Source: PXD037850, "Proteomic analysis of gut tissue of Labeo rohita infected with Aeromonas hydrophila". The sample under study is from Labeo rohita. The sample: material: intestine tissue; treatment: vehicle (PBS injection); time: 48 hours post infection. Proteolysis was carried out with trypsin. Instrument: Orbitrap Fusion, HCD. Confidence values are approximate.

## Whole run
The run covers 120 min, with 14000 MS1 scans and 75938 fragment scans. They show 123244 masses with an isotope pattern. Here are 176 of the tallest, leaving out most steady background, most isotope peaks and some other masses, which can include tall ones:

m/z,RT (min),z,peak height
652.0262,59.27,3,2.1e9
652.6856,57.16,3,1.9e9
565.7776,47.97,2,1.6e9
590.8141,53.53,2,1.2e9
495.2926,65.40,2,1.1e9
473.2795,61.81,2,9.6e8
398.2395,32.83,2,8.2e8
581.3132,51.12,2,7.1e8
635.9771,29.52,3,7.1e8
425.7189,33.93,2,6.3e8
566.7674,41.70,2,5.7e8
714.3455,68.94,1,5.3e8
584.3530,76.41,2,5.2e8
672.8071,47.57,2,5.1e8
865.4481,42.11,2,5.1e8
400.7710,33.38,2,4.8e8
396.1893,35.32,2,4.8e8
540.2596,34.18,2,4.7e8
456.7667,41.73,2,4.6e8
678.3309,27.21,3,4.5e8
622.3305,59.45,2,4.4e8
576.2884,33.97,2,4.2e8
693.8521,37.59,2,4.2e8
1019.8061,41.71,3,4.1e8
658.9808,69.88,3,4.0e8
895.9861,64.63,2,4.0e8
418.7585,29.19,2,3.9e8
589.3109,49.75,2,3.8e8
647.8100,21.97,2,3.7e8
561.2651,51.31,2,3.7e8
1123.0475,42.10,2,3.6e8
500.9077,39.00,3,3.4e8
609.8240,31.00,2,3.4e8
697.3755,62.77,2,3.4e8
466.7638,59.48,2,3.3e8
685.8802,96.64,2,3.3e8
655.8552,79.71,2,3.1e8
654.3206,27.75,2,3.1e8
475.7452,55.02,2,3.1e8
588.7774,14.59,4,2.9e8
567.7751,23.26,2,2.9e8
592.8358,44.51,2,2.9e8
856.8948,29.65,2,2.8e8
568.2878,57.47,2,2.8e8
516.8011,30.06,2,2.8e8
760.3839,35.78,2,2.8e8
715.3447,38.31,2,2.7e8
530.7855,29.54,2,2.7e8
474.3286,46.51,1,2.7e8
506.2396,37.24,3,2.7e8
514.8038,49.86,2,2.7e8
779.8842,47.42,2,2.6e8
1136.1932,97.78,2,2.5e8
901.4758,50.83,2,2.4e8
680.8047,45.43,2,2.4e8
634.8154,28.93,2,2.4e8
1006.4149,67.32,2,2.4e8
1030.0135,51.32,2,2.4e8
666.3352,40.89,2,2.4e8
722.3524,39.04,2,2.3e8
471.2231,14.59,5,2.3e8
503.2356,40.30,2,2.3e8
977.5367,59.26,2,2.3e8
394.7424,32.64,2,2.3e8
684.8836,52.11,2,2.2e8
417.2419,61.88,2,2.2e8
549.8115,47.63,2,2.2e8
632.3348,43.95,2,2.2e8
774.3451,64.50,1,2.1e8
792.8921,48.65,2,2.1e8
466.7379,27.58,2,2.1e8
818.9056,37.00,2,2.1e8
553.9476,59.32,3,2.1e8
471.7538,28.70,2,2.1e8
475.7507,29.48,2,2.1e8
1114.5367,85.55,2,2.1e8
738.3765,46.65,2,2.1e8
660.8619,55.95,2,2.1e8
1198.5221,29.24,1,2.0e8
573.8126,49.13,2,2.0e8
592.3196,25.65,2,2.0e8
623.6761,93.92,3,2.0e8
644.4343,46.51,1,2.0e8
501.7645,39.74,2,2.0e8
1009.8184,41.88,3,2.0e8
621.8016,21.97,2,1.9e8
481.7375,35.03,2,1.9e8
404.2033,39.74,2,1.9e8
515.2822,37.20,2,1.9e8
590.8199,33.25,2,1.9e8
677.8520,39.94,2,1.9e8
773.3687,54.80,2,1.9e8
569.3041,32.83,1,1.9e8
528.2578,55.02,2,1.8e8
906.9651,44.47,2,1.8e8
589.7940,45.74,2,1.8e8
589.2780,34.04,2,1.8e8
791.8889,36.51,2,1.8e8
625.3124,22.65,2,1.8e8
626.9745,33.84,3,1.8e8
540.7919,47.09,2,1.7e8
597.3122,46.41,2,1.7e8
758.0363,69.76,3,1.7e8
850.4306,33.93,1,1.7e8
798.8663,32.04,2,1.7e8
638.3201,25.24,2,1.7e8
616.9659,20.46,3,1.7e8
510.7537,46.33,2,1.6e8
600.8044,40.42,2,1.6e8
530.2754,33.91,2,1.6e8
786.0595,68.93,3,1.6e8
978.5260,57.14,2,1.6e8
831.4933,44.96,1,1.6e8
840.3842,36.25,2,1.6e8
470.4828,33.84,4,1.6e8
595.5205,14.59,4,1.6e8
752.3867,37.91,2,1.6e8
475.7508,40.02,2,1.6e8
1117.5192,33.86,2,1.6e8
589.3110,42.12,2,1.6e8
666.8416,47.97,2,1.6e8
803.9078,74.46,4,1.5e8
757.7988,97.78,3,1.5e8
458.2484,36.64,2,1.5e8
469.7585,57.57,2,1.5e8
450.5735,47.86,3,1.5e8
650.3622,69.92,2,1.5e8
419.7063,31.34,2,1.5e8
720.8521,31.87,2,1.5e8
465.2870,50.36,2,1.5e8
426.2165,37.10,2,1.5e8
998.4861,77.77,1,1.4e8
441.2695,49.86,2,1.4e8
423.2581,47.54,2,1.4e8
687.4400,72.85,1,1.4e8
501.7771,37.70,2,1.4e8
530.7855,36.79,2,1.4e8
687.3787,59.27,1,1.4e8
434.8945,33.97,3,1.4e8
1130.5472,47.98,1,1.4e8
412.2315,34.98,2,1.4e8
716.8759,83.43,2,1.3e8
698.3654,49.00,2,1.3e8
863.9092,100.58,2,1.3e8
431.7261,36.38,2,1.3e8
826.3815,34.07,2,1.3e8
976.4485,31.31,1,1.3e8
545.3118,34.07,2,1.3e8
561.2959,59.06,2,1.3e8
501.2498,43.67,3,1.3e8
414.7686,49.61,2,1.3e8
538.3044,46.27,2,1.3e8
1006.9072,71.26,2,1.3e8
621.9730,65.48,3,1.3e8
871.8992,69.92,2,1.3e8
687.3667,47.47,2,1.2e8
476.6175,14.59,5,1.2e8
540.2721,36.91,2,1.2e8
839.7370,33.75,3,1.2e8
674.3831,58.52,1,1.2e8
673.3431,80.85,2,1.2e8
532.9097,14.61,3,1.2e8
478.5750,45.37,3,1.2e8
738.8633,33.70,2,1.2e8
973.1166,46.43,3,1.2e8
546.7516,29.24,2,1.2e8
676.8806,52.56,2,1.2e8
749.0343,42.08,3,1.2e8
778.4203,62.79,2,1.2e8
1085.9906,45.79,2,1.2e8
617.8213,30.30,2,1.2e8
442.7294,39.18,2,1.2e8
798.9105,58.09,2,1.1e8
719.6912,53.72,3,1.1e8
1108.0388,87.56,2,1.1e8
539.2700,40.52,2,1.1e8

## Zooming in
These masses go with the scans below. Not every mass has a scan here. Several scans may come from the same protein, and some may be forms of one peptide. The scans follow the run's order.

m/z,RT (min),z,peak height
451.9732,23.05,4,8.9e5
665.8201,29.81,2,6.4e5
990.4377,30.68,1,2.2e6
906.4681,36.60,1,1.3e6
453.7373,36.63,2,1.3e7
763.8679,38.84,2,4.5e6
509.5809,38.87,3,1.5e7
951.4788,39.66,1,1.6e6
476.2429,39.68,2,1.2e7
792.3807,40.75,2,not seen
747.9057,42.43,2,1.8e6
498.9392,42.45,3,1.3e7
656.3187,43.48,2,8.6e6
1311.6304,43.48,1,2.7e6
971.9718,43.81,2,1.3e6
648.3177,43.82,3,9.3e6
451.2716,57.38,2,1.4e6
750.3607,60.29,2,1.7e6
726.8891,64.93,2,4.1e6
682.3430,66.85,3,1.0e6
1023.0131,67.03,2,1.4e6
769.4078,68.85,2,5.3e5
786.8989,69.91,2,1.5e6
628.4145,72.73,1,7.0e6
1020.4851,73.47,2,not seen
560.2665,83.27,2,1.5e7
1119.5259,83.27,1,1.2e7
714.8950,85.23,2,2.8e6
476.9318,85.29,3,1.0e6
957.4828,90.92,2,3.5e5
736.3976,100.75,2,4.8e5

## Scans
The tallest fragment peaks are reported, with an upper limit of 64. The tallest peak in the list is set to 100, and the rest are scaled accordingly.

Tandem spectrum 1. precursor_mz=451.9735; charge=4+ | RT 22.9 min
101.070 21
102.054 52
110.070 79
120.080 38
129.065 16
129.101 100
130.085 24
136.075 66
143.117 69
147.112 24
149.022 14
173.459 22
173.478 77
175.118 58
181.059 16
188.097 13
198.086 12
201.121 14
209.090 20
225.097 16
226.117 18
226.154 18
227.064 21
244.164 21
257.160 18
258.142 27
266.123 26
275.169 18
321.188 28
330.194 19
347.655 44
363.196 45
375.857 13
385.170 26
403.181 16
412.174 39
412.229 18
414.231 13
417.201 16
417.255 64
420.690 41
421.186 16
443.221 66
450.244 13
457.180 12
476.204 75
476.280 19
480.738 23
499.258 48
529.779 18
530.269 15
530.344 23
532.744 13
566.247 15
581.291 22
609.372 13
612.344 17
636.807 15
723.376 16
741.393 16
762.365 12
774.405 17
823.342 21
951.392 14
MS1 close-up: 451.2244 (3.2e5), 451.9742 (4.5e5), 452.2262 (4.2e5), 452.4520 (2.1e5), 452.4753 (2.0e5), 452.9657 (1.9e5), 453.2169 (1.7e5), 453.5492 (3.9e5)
Explained peaks:
y1 +K 147.112
y2 +Q 275.169
y3 +H 412.229
y4 +S 499.258
y5 +L 612.344
y6 +E 741.393
b2 +HQ 266.123
b3 +H 403.181
b4 +Y 566.247
b5++ +Q 347.655
b6 +E 823.342
b6++ 412.174
b7 +Q 951.392
b7++ 476.204
b8++ +L 532.744
y1-H2O 129.101
y1-NH3 130.085
y2-H2O 257.160
y2-NH3 258.142
y6-H2O 723.376
b3-H2O 385.170
imm. Q 101.070
imm. E 102.054
imm. H 110.070
imm. Y 136.075
ID: HQHYQEQLELSHQK
Probability correct: 0.99
From: Alpha-2-macroglobulin receptor-associated (ROHU_025315, A0A498MJN9)

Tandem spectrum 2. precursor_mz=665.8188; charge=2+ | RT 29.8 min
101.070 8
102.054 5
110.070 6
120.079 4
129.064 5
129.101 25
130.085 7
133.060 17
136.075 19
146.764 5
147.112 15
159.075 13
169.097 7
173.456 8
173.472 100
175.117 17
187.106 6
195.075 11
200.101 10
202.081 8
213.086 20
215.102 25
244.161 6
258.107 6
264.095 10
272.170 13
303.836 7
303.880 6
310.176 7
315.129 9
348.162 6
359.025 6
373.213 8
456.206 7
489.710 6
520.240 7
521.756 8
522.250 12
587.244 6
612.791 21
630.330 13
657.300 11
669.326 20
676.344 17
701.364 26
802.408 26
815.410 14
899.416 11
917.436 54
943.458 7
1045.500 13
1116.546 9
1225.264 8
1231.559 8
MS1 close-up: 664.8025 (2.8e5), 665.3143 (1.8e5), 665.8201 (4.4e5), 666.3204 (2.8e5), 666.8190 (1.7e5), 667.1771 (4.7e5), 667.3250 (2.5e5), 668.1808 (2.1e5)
Explained peaks:
y1 +R 175.117
y5 630.330
y6 +A 701.364
y7 +T 802.408
y8 +D 917.436
y9 +Q 1045.500
y10 +A 1116.546
y11 +D 1231.559
b2 +VD 215.102
y8-H2O 899.416
a2 187.106
parent-NH3++ 657.300
internal DAQ 315.129
imm. Q 101.070
ID: VDAQDTANNNLR
Probability correct: 0.99
From: SUN domain-containing protein 2 (H4Q32_012434, A0ABQ8MLU2)

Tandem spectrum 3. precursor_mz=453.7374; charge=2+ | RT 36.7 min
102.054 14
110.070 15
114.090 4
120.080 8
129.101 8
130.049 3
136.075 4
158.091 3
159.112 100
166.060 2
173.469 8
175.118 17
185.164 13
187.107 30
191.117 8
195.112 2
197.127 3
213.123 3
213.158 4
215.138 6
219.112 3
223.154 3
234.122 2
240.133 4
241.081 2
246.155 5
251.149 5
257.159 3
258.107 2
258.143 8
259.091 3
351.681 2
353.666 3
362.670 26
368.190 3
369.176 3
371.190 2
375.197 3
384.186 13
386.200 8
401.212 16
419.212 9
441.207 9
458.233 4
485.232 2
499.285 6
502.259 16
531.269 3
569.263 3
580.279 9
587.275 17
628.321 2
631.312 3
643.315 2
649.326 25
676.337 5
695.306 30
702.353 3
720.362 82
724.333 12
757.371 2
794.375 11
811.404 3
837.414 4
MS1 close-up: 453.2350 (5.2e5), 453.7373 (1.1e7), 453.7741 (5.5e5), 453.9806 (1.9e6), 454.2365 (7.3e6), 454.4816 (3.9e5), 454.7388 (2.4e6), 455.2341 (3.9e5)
Explained peaks:
y1 +R 175.118
y3 +PE 401.212
y4 +T 502.259
y5 +F 649.326
y6 +A 720.362
b2 +SV 187.107
b3 +A 258.143
y1-NH3 158.091
y3-NH3 384.186
y4-NH3 485.232
y5-H2O 631.312
y6-H2O 702.353
y6-H2O++ 351.681
b3-H2O 240.133
a2 159.112
internal AF-CO 191.117
internal AF 219.112
imm. E 102.054
imm. F 120.080
ID: SVAFTPER
Probability correct: 0.99
From: Beta-2-microglobulin (ROHU_025598, A0A498MRT9)

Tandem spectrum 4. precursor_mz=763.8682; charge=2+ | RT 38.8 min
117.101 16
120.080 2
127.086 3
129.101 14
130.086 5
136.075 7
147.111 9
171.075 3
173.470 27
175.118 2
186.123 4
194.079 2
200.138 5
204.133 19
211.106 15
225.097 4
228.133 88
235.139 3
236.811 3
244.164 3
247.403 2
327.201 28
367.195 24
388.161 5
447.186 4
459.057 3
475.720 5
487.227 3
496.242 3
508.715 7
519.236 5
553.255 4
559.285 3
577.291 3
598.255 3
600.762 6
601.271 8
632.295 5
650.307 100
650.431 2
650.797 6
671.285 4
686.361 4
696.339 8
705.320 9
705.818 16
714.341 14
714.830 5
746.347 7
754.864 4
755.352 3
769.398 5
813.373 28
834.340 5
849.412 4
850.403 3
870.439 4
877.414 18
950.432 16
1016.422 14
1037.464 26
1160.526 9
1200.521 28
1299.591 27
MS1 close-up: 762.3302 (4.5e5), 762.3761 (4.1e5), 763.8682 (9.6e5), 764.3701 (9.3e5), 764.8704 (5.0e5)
Explained peaks:
y1 +K 147.111
y2 +G 204.133
y3 +Y 367.195
y4 +E 496.242
y5 +G 553.255
y6 +P 650.307
y7 +Y 813.373
y8 +H 950.432
y8++ 475.720
y9 +S 1037.464
y9++ 519.236
y10 +Y 1200.521
y10++ 600.762
y11 +V 1299.591
y12++ +Q 714.341
b2 +VQ 228.133
b3 +V 327.201
b5 +YS 577.291
b7 +HY 877.414
b10 +PGE 1160.526
y1-H2O 129.101
y1-NH3 130.086
y2-H2O 186.123
y6-H2O 632.295
y12-H2O++ 705.320
y12-NH3++ 705.818
b2-NH3 211.106
b5-H2O 559.285
b6-H2O 696.339
a2 200.138
parent-H2O++ 754.864
parent-NH3++ 755.352
internal SH 225.097
internal YSH 388.161
internal YPGE 447.186
internal VYSH 487.227
imm. Y 136.075
ID: VQVYSHYPGEYGK
Probability correct: 0.99
From: Beta-2-microglobulin (ROHU_025598, A0A498MRT9)

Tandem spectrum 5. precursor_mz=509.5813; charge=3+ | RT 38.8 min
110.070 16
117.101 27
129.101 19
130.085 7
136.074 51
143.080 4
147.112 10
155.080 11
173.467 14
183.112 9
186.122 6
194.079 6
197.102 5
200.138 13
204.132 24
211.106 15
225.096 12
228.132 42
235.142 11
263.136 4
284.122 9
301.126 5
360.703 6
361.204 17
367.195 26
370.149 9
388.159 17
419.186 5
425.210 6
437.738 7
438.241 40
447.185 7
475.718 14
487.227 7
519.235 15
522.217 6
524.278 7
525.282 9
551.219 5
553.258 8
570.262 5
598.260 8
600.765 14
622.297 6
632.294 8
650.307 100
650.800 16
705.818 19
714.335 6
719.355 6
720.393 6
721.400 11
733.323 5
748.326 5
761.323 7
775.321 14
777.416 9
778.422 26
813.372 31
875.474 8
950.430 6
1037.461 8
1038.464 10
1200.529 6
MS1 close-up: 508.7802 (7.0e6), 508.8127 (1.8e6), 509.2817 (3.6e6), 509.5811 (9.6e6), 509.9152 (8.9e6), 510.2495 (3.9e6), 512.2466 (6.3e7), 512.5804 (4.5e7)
The same neutral mass as scan 4, in a different charge state and at about the same time. The peaks in common include that scan's y7, y8, y8++, y9, y9++, y10, y10++ and y12++.
Explained peaks:
y1 +K 147.112
y2 +G 204.132
y3 +Y 367.195
y5 +GE 553.258
y6 +P 650.307
y7 +Y 813.372
y8 +H 950.430
y8++ 475.718
y9 +S 1037.461
y9++ 519.235
y10 +Y 1200.529
y10++ 600.765
y12++ +QV 714.335
b2 +VQ 228.132
y1-H2O 129.101
y1-NH3 130.085
y2-H2O 186.122
y6-H2O 632.294
y12-NH3++ 705.818
b2-NH3 211.106
a2 200.138
internal PG 155.080
internal SH-CO 197.102
internal SH 225.096
internal VY-CO 235.142
internal VY 263.136
internal PGE 284.122
internal HY 301.126
internal YSH-H2O 370.149
internal YSH 388.159
internal YPGE 447.185
internal VYSH 487.227
internal YSHY 551.219
imm. H 110.070
imm. Y 136.074
y9 M+1 1038.464
ID: VQVYSHYPGEYGK
Probability correct: 0.99
From: Beta-2-microglobulin (ROHU_025598, A0A498MRT9)

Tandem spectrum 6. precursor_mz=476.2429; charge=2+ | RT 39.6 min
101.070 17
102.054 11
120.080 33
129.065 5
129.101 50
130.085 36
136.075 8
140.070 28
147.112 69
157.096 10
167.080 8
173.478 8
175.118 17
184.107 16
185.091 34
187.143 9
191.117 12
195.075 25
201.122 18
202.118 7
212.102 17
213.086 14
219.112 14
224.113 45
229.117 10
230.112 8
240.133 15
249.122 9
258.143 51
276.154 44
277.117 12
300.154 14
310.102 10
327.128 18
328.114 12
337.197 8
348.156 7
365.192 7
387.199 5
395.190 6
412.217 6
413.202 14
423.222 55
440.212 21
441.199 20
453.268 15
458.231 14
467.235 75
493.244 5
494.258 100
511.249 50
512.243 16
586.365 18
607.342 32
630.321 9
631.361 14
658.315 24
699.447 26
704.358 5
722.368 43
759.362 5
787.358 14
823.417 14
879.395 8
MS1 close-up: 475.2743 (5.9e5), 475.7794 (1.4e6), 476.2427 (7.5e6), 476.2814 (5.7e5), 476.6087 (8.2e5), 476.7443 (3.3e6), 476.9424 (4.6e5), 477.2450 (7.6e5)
Explained peaks:
y1 +K 147.112
y2 +E 276.154
y3 +F 423.222
y4 +A 494.258
y5 +L 607.342
y6 +D 722.368
y7 +T 823.417
b2 +QT 230.112
y1-H2O 129.101
y1-NH3 130.085
y2-H2O 258.143
y6-H2O 704.358
b2-H2O 212.102
b2-NH3 213.086
b3-H2O 327.128
b3-NH3 328.114
b4-H2O 440.212
b4-NH3 441.199
b5-H2O 511.249
b6-H2O 658.315
b7-H2O 787.358
a1 101.070
a2 202.118
parent-H2O++ 467.235
internal AF-CO 191.117
internal DL-CO 201.122
internal AF 219.112
internal DL 229.117
internal FE-CO 249.122
internal FE 277.117
internal DLA 300.154
internal AFE 348.156
imm. E 102.054
imm. F 120.080
ID: QTDLAFEK
Probability correct: 0.99
From: Beta-2-microglobulin (ROHU_025598, A0A498MRT9)

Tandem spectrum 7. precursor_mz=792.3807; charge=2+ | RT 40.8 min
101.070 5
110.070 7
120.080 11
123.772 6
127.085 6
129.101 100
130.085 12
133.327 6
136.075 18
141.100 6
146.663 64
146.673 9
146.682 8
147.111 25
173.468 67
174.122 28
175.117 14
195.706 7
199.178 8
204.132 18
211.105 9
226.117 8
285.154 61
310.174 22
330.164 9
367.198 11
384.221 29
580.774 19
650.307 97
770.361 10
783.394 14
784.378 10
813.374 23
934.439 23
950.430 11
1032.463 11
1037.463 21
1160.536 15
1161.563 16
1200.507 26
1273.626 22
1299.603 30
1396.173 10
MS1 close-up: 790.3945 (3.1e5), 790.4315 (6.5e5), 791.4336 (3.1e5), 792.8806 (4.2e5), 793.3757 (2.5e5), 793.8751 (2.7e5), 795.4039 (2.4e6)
Against scan 5, the neutral mass is about 57.02 Da heavier. The peaks in common include scan 5's y1, y2, y3, y6, y7, y8, y9 and y10. Moved by the same mass: that scan's b2 to 285.154.
Explained peaks:
y1 +K 147.111
y2 +G 204.132
y3 +Y 367.198
y6 +PGE 650.307
y7 +Y 813.374
y8 +H 950.430
y9 +S 1037.463
y10 +Y 1200.507
y11 +V 1299.603
b2 +(cam)-VQ 285.154
b3 +V 384.221
b7 934.439
y1-NH3 130.085
a1 129.101
imm. Q 101.070
imm. H 110.070
imm. Y 136.075
ID: (cam)-VQVYSHYPGEYGK
Probability correct: 0.70
From: Beta-2-microglobulin (ROHU_025598, A0A498MRT9), if the peptide is right

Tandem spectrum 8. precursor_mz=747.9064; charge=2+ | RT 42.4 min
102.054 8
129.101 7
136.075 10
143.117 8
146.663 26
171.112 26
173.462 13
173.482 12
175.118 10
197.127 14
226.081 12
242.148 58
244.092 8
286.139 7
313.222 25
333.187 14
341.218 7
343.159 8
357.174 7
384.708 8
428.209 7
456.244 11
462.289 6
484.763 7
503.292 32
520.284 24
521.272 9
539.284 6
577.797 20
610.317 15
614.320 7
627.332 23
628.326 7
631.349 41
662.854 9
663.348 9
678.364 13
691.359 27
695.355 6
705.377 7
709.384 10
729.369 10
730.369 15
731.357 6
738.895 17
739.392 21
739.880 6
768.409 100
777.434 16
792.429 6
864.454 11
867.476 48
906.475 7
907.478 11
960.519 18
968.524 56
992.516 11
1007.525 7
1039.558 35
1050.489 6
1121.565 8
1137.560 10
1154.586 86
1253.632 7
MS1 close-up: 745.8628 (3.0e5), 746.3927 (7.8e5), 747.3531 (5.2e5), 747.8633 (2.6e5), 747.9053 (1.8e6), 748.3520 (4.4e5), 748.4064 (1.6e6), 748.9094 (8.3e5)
Explained peaks:
y1 +R 175.118
y3 +AS 333.187
y5 +GL 503.292
y6 +Q 631.349
y7 +H 768.409
y7++ 384.708
y8 +V 867.476
y9 +T 968.524
y9++ 484.763
y10 +A 1039.558
y10++ 520.284
y11 +D 1154.586
y11++ 577.797
y12++ +V 627.332
y13++ +A 662.854
y14++ +G 691.359
b2 +LG 171.112
b3 +A 242.148
b4 +V 341.218
b5 +D 456.244
b7 +AT 628.326
b9 +VH 864.454
b10 +Q 992.516
y6-NH3 614.320
y11-NH3 1137.560
b7-H2O 610.317
b8-H2O 709.384
a2 143.117
a4 313.222
parent-H2O++ 738.895
parent-NH3++ 739.392
internal AVD 286.139
internal GAVD 343.159
internal AVDA 357.174
ID: LGAVDATVHQGLASR
Probability correct: 0.99
From: Protein disulfide-isomerase A6 (H4Q32_014868, A0ABQ8LN01)

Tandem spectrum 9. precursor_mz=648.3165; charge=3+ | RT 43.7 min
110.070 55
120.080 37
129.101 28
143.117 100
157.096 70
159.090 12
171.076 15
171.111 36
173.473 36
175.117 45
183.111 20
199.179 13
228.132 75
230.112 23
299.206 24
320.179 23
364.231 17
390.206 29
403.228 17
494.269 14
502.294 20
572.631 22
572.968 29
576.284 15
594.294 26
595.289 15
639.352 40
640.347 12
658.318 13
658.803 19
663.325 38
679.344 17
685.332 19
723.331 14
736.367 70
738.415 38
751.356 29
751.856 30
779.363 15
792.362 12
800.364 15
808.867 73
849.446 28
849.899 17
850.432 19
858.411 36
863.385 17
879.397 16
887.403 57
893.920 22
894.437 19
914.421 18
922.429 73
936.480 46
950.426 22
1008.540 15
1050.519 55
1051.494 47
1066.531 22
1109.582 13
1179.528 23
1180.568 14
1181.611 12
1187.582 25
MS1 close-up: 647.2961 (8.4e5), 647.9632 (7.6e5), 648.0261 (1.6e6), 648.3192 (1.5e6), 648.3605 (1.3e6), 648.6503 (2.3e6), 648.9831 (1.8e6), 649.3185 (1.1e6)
Explained peaks:
y1 +R 175.117
y4 +YGV 494.269
y6 +GQ 679.344
y7 +G 736.367
y8 +L 849.446
y9 +S 936.480
y10 +N 1050.519
y11 +H 1187.582
y11++ 594.294
y12++ +Q 658.318
y14++ +AD 751.356
y15++ +D 808.867
y17++ +AV 893.920
y18++ +G 922.429
b2 +VG 157.096
b3 +A 228.132
a2 129.101
internal AV-CO 143.117
internal AV 171.111
imm. H 110.070
y14++ M+1 751.856
ID: VGAVDADQHNSLGGQYGVR
Probability correct: 0.99
From: Protein disulfide-isomerase A6 (H4Q32_014868, A0ABQ8LN01)

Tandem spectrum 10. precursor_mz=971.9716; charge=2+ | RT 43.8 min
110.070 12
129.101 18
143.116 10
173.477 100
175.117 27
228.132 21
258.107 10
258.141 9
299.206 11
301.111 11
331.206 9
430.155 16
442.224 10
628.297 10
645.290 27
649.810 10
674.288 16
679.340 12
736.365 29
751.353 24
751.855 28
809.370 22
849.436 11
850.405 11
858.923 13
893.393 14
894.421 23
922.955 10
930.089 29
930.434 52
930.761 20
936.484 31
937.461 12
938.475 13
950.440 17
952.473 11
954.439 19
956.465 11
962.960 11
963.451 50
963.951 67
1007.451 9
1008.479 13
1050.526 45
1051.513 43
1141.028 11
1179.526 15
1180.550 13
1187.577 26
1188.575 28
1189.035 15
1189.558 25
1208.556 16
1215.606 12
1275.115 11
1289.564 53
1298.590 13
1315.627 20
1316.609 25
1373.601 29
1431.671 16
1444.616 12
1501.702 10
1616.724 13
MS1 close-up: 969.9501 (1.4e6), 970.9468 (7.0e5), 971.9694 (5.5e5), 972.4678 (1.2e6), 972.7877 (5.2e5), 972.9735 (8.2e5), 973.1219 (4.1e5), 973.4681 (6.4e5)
Same neutral mass as scan 9, in a different charge state and at about the same time. The peaks in common include scan 9's y1, y6, y7, y8, y9, y10, y11 and y14++.
Explained peaks:
y1 +R 175.117
y3 +GV 331.206
y6 +GQY 679.340
y7 +G 736.365
y8 +L 849.436
y9 +S 936.484
y10 +N 1050.526
y11 +H 1187.577
y12 +Q 1315.627
y14 +AD 1501.702
y14++ 751.353
y15 +D 1616.724
b3 +VGA 228.132
b5 +VD 442.224
b7 +AD 628.297
b9 +QH 893.393
b10 +N 1007.451
y12-NH3 1298.590
y12-NH3++ 649.810
b12-H2O 1189.558
b15-H2O 1431.671
a2 129.101
parent-H2O++ 962.960
parent-NH3++ 963.451
internal SLG 258.141
internal DADQ 430.155
imm. H 110.070
y14++ M+1 751.855
parent-NH3++ M+1 963.951
y11 M+1 1188.575
ID: VGAVDADQHNSLGGQYGVR
Probability correct: 0.99
From: Protein disulfide-isomerase A6 (H4Q32_014868, A0ABQ8LN01)

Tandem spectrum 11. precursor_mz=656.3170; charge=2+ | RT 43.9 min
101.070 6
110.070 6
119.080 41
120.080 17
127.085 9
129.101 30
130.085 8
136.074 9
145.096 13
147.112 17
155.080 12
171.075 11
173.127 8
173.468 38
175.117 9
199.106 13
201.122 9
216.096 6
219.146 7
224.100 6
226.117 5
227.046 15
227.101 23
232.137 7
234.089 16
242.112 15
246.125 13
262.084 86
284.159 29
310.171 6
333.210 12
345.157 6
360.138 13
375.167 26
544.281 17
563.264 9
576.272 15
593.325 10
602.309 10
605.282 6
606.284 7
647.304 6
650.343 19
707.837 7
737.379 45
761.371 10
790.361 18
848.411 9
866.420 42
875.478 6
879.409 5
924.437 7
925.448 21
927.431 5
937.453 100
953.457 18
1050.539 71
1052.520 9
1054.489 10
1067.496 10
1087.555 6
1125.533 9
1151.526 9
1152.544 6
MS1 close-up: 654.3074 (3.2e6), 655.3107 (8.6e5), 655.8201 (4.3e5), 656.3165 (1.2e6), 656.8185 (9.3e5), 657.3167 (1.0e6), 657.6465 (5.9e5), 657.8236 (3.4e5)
Explained peaks:
y1 +K 147.112
y3 +SV 333.210
y5 +PY 593.325
y6 +G 650.343
y7 +S 737.379
y8 +E 866.420
y9 +A 937.453
y10 +L 1050.539
b2 +TC(cam) 262.084
b3 +L 375.167
y1-H2O 129.101
y1-NH3 130.085
y8-H2O 848.411
a2 234.089
parent-H2O++ 647.304
internal GP-CO 127.085
internal GP 155.080
internal SGP-H2O 224.100
internal SGP 242.112
internal C(cam)LA 345.157
imm. Y 136.074
ID: TC(cam)LAESGPYSVK
Probability correct: 0.99
From: Uncharacterized protein (ROHU_010637, A0A498LUS7)

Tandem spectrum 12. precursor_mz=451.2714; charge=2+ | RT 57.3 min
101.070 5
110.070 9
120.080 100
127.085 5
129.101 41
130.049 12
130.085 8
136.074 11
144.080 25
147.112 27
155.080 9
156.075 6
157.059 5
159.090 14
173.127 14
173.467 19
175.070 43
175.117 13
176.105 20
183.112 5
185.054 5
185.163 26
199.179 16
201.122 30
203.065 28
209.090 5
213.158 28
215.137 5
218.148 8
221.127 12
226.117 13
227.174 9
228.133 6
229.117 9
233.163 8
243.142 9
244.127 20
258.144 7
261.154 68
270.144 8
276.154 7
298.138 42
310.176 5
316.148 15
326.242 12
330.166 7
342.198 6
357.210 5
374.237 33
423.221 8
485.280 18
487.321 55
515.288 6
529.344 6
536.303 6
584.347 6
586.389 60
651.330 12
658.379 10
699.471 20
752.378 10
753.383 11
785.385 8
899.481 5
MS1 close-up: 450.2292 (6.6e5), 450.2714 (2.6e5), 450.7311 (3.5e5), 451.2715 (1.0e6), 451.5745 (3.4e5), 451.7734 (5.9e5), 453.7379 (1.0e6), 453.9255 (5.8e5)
Explained peaks:
y1 +K 147.112
y2 +N 261.154
y3 +L 374.237
y4 +L 487.321
y5 +V 586.389
y6 +L 699.471
b2 +DS 203.065
b3 +L 316.148
y1-H2O 129.101
y1-NH3 130.085
y2-H2O 243.142
y2-NH3 244.127
y3-NH3 357.210
b2-H2O 185.054
b3-H2O 298.138
a2 175.070
internal LVL 326.242
ID: DSLVLLNK
Probability correct: 0.99
From: Uncharacterized protein (ROHU_010637, A0A498LUS7)

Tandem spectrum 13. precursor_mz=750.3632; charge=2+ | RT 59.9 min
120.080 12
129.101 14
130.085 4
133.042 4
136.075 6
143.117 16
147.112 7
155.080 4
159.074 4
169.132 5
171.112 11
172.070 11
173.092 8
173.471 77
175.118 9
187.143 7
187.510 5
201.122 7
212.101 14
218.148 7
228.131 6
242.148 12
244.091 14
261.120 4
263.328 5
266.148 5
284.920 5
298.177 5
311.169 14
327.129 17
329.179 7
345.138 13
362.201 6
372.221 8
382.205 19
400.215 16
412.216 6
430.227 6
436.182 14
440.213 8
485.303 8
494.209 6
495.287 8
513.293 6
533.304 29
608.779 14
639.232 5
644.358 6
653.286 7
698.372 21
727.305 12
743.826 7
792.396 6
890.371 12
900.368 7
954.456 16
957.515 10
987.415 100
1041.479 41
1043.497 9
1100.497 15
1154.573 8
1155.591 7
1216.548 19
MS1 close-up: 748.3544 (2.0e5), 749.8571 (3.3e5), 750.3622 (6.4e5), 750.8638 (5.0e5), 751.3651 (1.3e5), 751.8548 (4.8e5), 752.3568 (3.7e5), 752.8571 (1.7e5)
Explained peaks:
y1 +K 147.112
y3 +C(cam)E 436.182
y5 +YQ 727.305
y6 +Y 890.371
y7 +P 987.415
y7++ 494.209
y8 +L 1100.497
b2 +GI 171.112
b3 +A 242.148
b4 +S 329.179
b5 +A 400.215
b6 +L 513.293
y1-H2O 129.101
y1-NH3 130.085
b4-H2O 311.169
b5-H2O 382.205
b6-H2O 495.287
a2 143.117
a5 372.221
a6 485.303
imm. C(cam) 133.042
imm. Y 136.075
ID: GIASALPYYQC(cam)EK
Probability correct: 0.99
From: Uncharacterized protein (ROHU_010637, A0A498LUS7)
Probable co-eluting peptide: GDATLSYEEPAFAK, charge 2, m/z 749.86; its peaks: y2 218.148, b3 244.091, b4 345.138, y5 533.304, y9 1041.479

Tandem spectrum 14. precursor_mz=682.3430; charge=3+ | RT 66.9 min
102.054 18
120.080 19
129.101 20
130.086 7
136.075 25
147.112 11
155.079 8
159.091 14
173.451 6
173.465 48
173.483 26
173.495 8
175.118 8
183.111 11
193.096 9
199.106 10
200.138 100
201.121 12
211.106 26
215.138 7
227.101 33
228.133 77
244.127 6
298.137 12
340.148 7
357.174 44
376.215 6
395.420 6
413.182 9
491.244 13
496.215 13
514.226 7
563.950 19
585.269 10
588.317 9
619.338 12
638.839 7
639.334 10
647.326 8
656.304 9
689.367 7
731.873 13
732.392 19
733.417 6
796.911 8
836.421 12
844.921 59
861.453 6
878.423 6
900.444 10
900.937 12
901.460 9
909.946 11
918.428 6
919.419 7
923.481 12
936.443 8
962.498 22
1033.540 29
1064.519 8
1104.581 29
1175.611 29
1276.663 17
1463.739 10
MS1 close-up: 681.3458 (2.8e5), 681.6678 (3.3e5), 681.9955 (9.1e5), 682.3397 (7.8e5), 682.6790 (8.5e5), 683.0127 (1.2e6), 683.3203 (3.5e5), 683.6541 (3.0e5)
Explained peaks:
y1 +K 147.112
y3 +QT 376.215
y4 +D 491.244
y5 +K 619.338
y7 +EI 861.453
y8 +T 962.498
y9 +A 1033.540
y10 +A 1104.581
y11 +A 1175.611
y11++ 588.317
y12 +T 1276.663
y12++ 638.839
y13++ +W 731.873
y15++ +PE 844.921
b2 +NL 228.133
b3 +E 357.174
y1-H2O 129.101
y1-NH3 130.086
y15-NH3++ 836.421
y16-H2O++ 900.444
y16-NH3++ 900.937
b2-NH3 211.106
b3-NH3 340.148
a2 200.138
internal EP-CO 199.106
internal EP 227.101
internal KD 244.127
internal PEWT 514.226
imm. E 102.054
imm. W 159.091
ID: NLEPEWTAAATEIKDQTK
Probability correct: 0.99
From: Protein disulfide-isomerase A6 (H4Q32_014868, A0ABQ8LN01)

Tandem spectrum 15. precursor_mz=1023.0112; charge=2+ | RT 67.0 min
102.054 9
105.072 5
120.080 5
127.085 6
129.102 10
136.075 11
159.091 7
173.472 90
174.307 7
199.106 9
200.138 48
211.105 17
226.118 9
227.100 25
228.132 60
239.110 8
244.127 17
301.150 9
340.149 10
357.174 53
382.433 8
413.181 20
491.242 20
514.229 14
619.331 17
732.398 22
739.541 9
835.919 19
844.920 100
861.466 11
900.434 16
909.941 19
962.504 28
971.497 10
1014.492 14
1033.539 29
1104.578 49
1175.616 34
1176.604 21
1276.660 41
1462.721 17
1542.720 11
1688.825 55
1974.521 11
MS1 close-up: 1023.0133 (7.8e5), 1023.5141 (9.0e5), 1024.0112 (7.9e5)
The same neutral mass as scan 14, at another charge and at about the same time. Recurring here: scan 14's y5, y7, y8, y9, y10, y11, y12 and y15++.
Explained peaks:
y4 491.242
y5 +K 619.331
y7 +EI 861.466
y8 +T 962.504
y9 +A 1033.539
y10 +A 1104.578
y11 +A 1175.616
y12 +T 1276.660
y13 +W 1462.721
y15 +PE 1688.825
y15++ 844.920
b2 +NL 228.132
b3 +E 357.174
y1-H2O 129.102
y15-H2O++ 835.919
y16-H2O++ 900.434
b2-NH3 211.105
b3-NH3 340.149
a2 200.138
parent-NH3++ 1014.492
internal EP-CO 199.106
internal EP 227.100
internal KD 244.127
internal PEW 413.181
imm. E 102.054
imm. W 159.091
ID: NLEPEWTAAATEIKDQTK
Probability correct: 0.99
From: Protein disulfide-isomerase A6 (H4Q32_014868, A0ABQ8LN01)

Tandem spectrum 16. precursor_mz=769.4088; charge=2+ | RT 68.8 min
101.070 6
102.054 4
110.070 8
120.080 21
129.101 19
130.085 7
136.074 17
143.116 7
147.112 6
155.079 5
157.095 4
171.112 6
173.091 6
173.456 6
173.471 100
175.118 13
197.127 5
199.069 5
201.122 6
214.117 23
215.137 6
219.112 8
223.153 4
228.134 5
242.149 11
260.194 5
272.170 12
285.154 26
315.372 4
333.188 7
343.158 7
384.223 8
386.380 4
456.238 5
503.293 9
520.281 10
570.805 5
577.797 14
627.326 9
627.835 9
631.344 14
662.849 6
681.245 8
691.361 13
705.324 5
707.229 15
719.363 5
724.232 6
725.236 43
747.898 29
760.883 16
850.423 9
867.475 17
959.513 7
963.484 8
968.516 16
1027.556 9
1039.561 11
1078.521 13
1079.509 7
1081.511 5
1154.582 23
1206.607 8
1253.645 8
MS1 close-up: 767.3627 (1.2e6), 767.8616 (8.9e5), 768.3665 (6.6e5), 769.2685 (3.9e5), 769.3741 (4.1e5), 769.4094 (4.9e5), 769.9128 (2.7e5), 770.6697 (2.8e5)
Compared with scan 8, the neutral mass is about 43.00 Da heavier. The peaks in common include scan 8's y9, y10, y10++, y11, y11++, y12++, y13++ and y14++. Shifted by that mass: scan 8's b2 to 214.117, b3 to 285.154, b4 to 384.223.
Explained peaks:
y1 +R 175.118
y3 +AS 333.188
y5 +GL 503.293
y6 +Q 631.344
y8 +VH 867.475
y9 +T 968.516
y10 +A 1039.561
y10++ 520.281
y11 +D 1154.582
y11++ 577.797
y12 +V 1253.645
y12++ 627.326
y13++ +A 662.849
y14++ +G 691.361
b1 +(carb)-L 157.095
b2 +G 214.117
b3 +A 285.154
b4 +V 384.223
a1 129.101
parent-NH3++ 760.883
internal GAV 228.134
internal GLA 242.149
internal GAVD 343.158
imm. Q 101.070
imm. H 110.070
ID: (carb)-LGAVDATVHQGLASR
Probability correct: 0.85
From: Protein disulfide-isomerase A6 (H4Q32_014868, A0ABQ8LN01)

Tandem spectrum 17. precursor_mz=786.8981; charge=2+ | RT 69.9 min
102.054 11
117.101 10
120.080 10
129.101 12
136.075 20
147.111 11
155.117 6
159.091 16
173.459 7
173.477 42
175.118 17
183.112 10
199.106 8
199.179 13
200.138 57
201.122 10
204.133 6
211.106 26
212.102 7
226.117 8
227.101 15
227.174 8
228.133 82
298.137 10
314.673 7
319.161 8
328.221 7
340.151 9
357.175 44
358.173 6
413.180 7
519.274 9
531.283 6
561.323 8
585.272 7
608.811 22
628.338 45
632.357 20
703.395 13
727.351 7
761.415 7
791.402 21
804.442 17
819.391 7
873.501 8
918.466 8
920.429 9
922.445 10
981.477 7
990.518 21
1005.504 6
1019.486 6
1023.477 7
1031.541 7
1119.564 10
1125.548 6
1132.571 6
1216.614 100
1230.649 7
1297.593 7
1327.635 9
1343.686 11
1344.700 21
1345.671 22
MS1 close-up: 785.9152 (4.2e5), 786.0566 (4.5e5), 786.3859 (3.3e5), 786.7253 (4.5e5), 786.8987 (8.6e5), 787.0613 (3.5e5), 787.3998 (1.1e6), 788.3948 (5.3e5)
Against scan 14, the neutral mass is about 472.23 Da lighter. The peaks in common include scan 14's b2, b3 and y1. Shifted by that mass, divided by the ion's charge: scan 14's y9 to 561.323 (y5 here), y10 to 632.357 (y6 here), y11 to 703.395 (y7 here), y12 to 804.442 (y8 here), y15++ to 608.811 (y11++ here).
Explained peaks:
y1 +K 147.111
y5 561.323
y6 +A 632.357
y7 +A 703.395
y8 +T 804.442
y9 +W 990.518
y10 +E 1119.564
y11 +P 1216.614
y11++ 608.811
b2 +NL 228.133
b3 +E 357.175
y1-H2O 129.101
y12-H2O 1327.635
b2-NH3 211.106
b3-NH3 340.151
a2 200.138
internal EP-CO 199.106
internal EP 227.101
internal PEW 413.180
imm. E 102.054
imm. W 159.091
ID: NLEPEWTAAATEIK
Probability correct: 0.99
From: Protein disulfide-isomerase A6 (H4Q32_014868, A0ABQ8LN01)
Probable co-eluting peptide: KDLYANNVLSGGTTMYPGIADR, charge 3, m/z 786.05; its peaks: y1 175.118, y5 531.283, y6 628.338, y7 791.402, b7 819.391, b8 918.466, y8 922.445, b9 1031.541

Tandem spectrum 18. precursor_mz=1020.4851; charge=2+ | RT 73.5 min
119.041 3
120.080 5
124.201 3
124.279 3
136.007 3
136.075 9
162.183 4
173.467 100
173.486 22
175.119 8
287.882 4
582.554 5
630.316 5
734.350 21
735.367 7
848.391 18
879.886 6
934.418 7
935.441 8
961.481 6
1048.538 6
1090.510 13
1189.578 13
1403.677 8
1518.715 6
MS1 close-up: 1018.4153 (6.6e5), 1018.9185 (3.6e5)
Explained peaks:
y1 +R 175.119
y6 734.350
y7 +N 848.391
y8 +L 961.481
y9 +E 1090.510
y10 +V 1189.578
y13 +DDV 1518.715
b13 1403.677
imm. F 120.080
imm. Y 136.075
ID: LYSASDDVVELNPSNFNR
Probability correct: 0.90
From: Protein disulfide-isomerase A6 (H4Q32_014868, A0ABQ8LN01)

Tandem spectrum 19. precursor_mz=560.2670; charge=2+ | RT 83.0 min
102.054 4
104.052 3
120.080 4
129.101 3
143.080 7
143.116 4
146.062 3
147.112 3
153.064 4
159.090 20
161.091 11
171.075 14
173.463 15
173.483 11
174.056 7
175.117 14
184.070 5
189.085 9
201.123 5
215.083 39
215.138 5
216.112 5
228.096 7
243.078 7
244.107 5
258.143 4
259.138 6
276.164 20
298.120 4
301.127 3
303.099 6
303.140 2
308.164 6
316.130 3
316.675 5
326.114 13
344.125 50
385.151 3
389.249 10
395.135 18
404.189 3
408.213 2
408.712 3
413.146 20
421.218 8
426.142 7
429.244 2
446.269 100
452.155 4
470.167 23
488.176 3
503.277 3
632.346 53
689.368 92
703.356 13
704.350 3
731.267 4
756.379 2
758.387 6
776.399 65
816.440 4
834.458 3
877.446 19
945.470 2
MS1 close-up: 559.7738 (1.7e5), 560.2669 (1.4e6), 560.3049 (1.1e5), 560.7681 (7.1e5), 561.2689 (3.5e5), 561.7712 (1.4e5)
Explained peaks:
y1 +R 175.117
y2 +T 276.164
y4 +VA 446.269
y5 +W 632.346
y5++ 316.675
b4 488.176
y2-NH3 259.138
y4-NH3 429.244
y5-NH3++ 308.164
b4-H2O 470.167
imm. M 104.052
imm. W 159.090
ID: (ac)-M(ox)NPSWVATR
Probability correct: 0.98
From: G-protein coupled receptor 126-like isoform X3 (ROHU_032966, A0A498LDK2)

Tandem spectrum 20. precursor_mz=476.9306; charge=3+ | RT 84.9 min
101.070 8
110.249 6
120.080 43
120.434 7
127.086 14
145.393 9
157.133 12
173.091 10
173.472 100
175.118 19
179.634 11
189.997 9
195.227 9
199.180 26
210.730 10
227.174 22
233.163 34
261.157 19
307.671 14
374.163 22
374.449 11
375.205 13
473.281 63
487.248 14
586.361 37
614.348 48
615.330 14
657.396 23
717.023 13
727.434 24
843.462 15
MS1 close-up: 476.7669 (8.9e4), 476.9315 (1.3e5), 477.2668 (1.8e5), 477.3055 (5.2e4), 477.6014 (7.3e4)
Explained peaks:
y1 +R 175.118
y4 +NAL 473.281
y5 +L 586.361
y6 +A 657.396
y8 +DA 843.462
b4 374.163
b5 +I 487.248
imm. Q 101.070
ID: SSQAIVDAALNALR
Probability correct: 0.99
From: Protein disulfide-isomerase A6 (H4Q32_014868, A0ABQ8LN01)

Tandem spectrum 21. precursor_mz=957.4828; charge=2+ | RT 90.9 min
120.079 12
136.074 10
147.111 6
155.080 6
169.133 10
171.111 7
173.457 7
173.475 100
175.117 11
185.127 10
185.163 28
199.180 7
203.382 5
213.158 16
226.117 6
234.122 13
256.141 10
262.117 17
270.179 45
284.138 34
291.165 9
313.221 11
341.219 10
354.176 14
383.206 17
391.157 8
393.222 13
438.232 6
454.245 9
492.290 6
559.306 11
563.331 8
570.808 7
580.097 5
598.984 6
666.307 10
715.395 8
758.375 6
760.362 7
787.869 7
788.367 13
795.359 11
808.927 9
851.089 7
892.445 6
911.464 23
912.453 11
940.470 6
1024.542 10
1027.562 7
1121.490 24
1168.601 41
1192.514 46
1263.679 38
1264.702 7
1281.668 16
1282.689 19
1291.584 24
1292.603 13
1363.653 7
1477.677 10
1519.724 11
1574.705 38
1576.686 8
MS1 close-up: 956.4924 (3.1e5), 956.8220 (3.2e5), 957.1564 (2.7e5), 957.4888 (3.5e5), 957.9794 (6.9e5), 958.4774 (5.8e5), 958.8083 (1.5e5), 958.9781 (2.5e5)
Explained peaks:
y1 +R 175.117
y3 +AF 393.222
y4 +V 492.290
y5 +A 563.331
y8 +GQY 911.464
y9 +L 1024.542
y11 +GS 1168.601
y12 +L 1281.668
b2 +NF 262.117
b3 +E 391.157
y12-H2O 1263.679
a2 234.122
imm. F 120.079
imm. Y 136.074
ID: NFENQLGSLGQYAVAFR
Probability correct: 0.99
From: Uncharacterized protein (ROHU_010637, A0A498LUS7)
Probable co-eluting peptide: VIGAPWVAYYENNFSGK, charge 2, m/z 957.98; its peaks: y1 147.111, b2 213.158, b3 270.179, y3 291.165, y4 438.232, y7 795.359, y10 1192.514, y11 1291.584, b12 1363.653, y13 1574.705

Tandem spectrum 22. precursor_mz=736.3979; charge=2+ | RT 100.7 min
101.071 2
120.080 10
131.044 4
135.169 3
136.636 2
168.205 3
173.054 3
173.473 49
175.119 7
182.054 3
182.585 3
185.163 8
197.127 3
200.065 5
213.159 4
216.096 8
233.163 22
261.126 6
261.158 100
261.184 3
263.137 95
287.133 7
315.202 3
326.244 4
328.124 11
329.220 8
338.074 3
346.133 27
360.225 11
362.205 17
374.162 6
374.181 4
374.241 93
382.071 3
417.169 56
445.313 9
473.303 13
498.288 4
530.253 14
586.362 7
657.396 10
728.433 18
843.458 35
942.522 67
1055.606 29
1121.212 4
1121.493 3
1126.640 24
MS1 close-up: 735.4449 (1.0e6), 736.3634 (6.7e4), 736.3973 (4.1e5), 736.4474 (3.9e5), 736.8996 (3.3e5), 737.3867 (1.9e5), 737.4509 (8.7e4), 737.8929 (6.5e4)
Against scan 20, this peptide measures about 43.01 Da heavier. Recurring here: scan 20's y1, y5, y6 and y8. Moved by the same mass: that scan's b4 to 417.169, b5 to 530.253.
Explained peaks:
y1 +R 175.119
y5 586.362
y6 +A 657.396
y7 +A 728.433
y8 +D 843.458
y9 +V 942.522
y10 +I 1055.606
y11 +A 1126.640
b1 +(carb)-S 131.044
b3 +SQ 346.133
b4 +A 417.169
b5 +I 530.253
b2-H2O 200.065
b3-H2O 328.124
internal SQA 287.133
imm. Q 101.071
ID: (carb)-SSQAIVDAALNALR
Probability correct: 0.85
From: Protein disulfide-isomerase A6 (H4Q32_014868, A0ABQ8LN01)

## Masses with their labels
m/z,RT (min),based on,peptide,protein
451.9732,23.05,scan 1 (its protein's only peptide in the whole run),HQHYQEQLELSHQK,Alpha-2-macroglobulin receptor-associated (A0A498MJN9) (rests on one peptide)
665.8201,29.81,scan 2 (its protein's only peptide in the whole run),VDAQDTANNNLR,SUN domain-containing protein 2 (A0ABQ8MLU2) (rests on one peptide)
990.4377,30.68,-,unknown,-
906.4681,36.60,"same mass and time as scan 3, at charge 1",SVAFTPER,Beta-2-microglobulin (A0A498MRT9)
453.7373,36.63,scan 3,SVAFTPER,Beta-2-microglobulin (A0A498MRT9)
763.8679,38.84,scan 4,VQVYSHYPGEYGK,Beta-2-microglobulin (A0A498MRT9)
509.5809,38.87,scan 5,VQVYSHYPGEYGK,Beta-2-microglobulin (A0A498MRT9)
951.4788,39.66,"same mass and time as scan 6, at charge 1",QTDLAFEK,Beta-2-microglobulin (A0A498MRT9)
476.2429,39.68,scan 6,QTDLAFEK,Beta-2-microglobulin (A0A498MRT9)
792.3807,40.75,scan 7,(cam)-VQVYSHYPGEYGK (uncertain),"Beta-2-microglobulin (A0A498MRT9), if the peptide is right"
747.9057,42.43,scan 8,LGAVDATVHQGLASR,Protein disulfide-isomerase A6 (A0ABQ8LN01)
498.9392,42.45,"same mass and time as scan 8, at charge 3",LGAVDATVHQGLASR,Protein disulfide-isomerase A6 (A0ABQ8LN01)
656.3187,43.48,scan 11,TC(cam)LAESGPYSVK,Uncharacterized protein (A0A498LUS7)
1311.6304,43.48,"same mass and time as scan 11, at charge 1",TC(cam)LAESGPYSVK,Uncharacterized protein (A0A498LUS7)
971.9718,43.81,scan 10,VGAVDADQHNSLGGQYGVR,Protein disulfide-isomerase A6 (A0ABQ8LN01)
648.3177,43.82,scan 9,VGAVDADQHNSLGGQYGVR,Protein disulfide-isomerase A6 (A0ABQ8LN01)
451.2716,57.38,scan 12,DSLVLLNK,Uncharacterized protein (A0A498LUS7)
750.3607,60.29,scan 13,GIASALPYYQC(cam)EK,Uncharacterized protein (A0A498LUS7)
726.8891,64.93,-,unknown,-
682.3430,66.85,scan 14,NLEPEWTAAATEIKDQTK,Protein disulfide-isomerase A6 (A0ABQ8LN01)
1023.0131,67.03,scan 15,NLEPEWTAAATEIKDQTK,Protein disulfide-isomerase A6 (A0ABQ8LN01)
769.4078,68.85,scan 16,(carb)-LGAVDATVHQGLASR,Protein disulfide-isomerase A6 (A0ABQ8LN01)
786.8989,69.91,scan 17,NLEPEWTAAATEIK,Protein disulfide-isomerase A6 (A0ABQ8LN01)
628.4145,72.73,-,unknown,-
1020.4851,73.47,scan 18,LYSASDDVVELNPSNFNR,Protein disulfide-isomerase A6 (A0ABQ8LN01)
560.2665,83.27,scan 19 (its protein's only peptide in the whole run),(ac)-M(ox)NPSWVATR,G-protein coupled receptor 126-like isoform X3 (A0A498LDK2) (rests on one peptide)
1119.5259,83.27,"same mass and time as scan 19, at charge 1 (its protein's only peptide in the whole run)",(ac)-M(ox)NPSWVATR,G-protein coupled receptor 126-like isoform X3 (A0A498LDK2) (rests on one peptide)
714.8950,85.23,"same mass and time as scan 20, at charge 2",SSQAIVDAALNALR,Protein disulfide-isomerase A6 (A0ABQ8LN01)
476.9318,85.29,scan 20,SSQAIVDAALNALR,Protein disulfide-isomerase A6 (A0ABQ8LN01)
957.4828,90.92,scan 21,NFENQLGSLGQYAVAFR,Uncharacterized protein (A0A498LUS7)
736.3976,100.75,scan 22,(carb)-SSQAIVDAALNALR,Protein disulfide-isomerase A6 (A0ABQ8LN01)

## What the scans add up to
- Scans 3, 4, 5 and 6: 3 peptides of Beta-2-microglobulin (ROHU_025598, A0A498MRT9). These scans cover residues 288-300, 332-339 and 348-355 of its 378 residues. Scan 7 may belong here too.
- Scans 8, 9, 10, 14, 15, 16, 17, 18, 20 and 22: 6 peptides of Protein disulfide-isomerase A6 (H4Q32_014868, A0ABQ8LN01). These scans cover residues 18-35, 76-94, 117-130, 195-212 and 217-231 of its 387 residues.
- Scans 11, 12, 13 and 21: 4 peptides of Uncharacterized protein (ROHU_010637, A0A498LUS7). These scans cover residues 37-53, 131-150 and 177-189 of its 197 residues.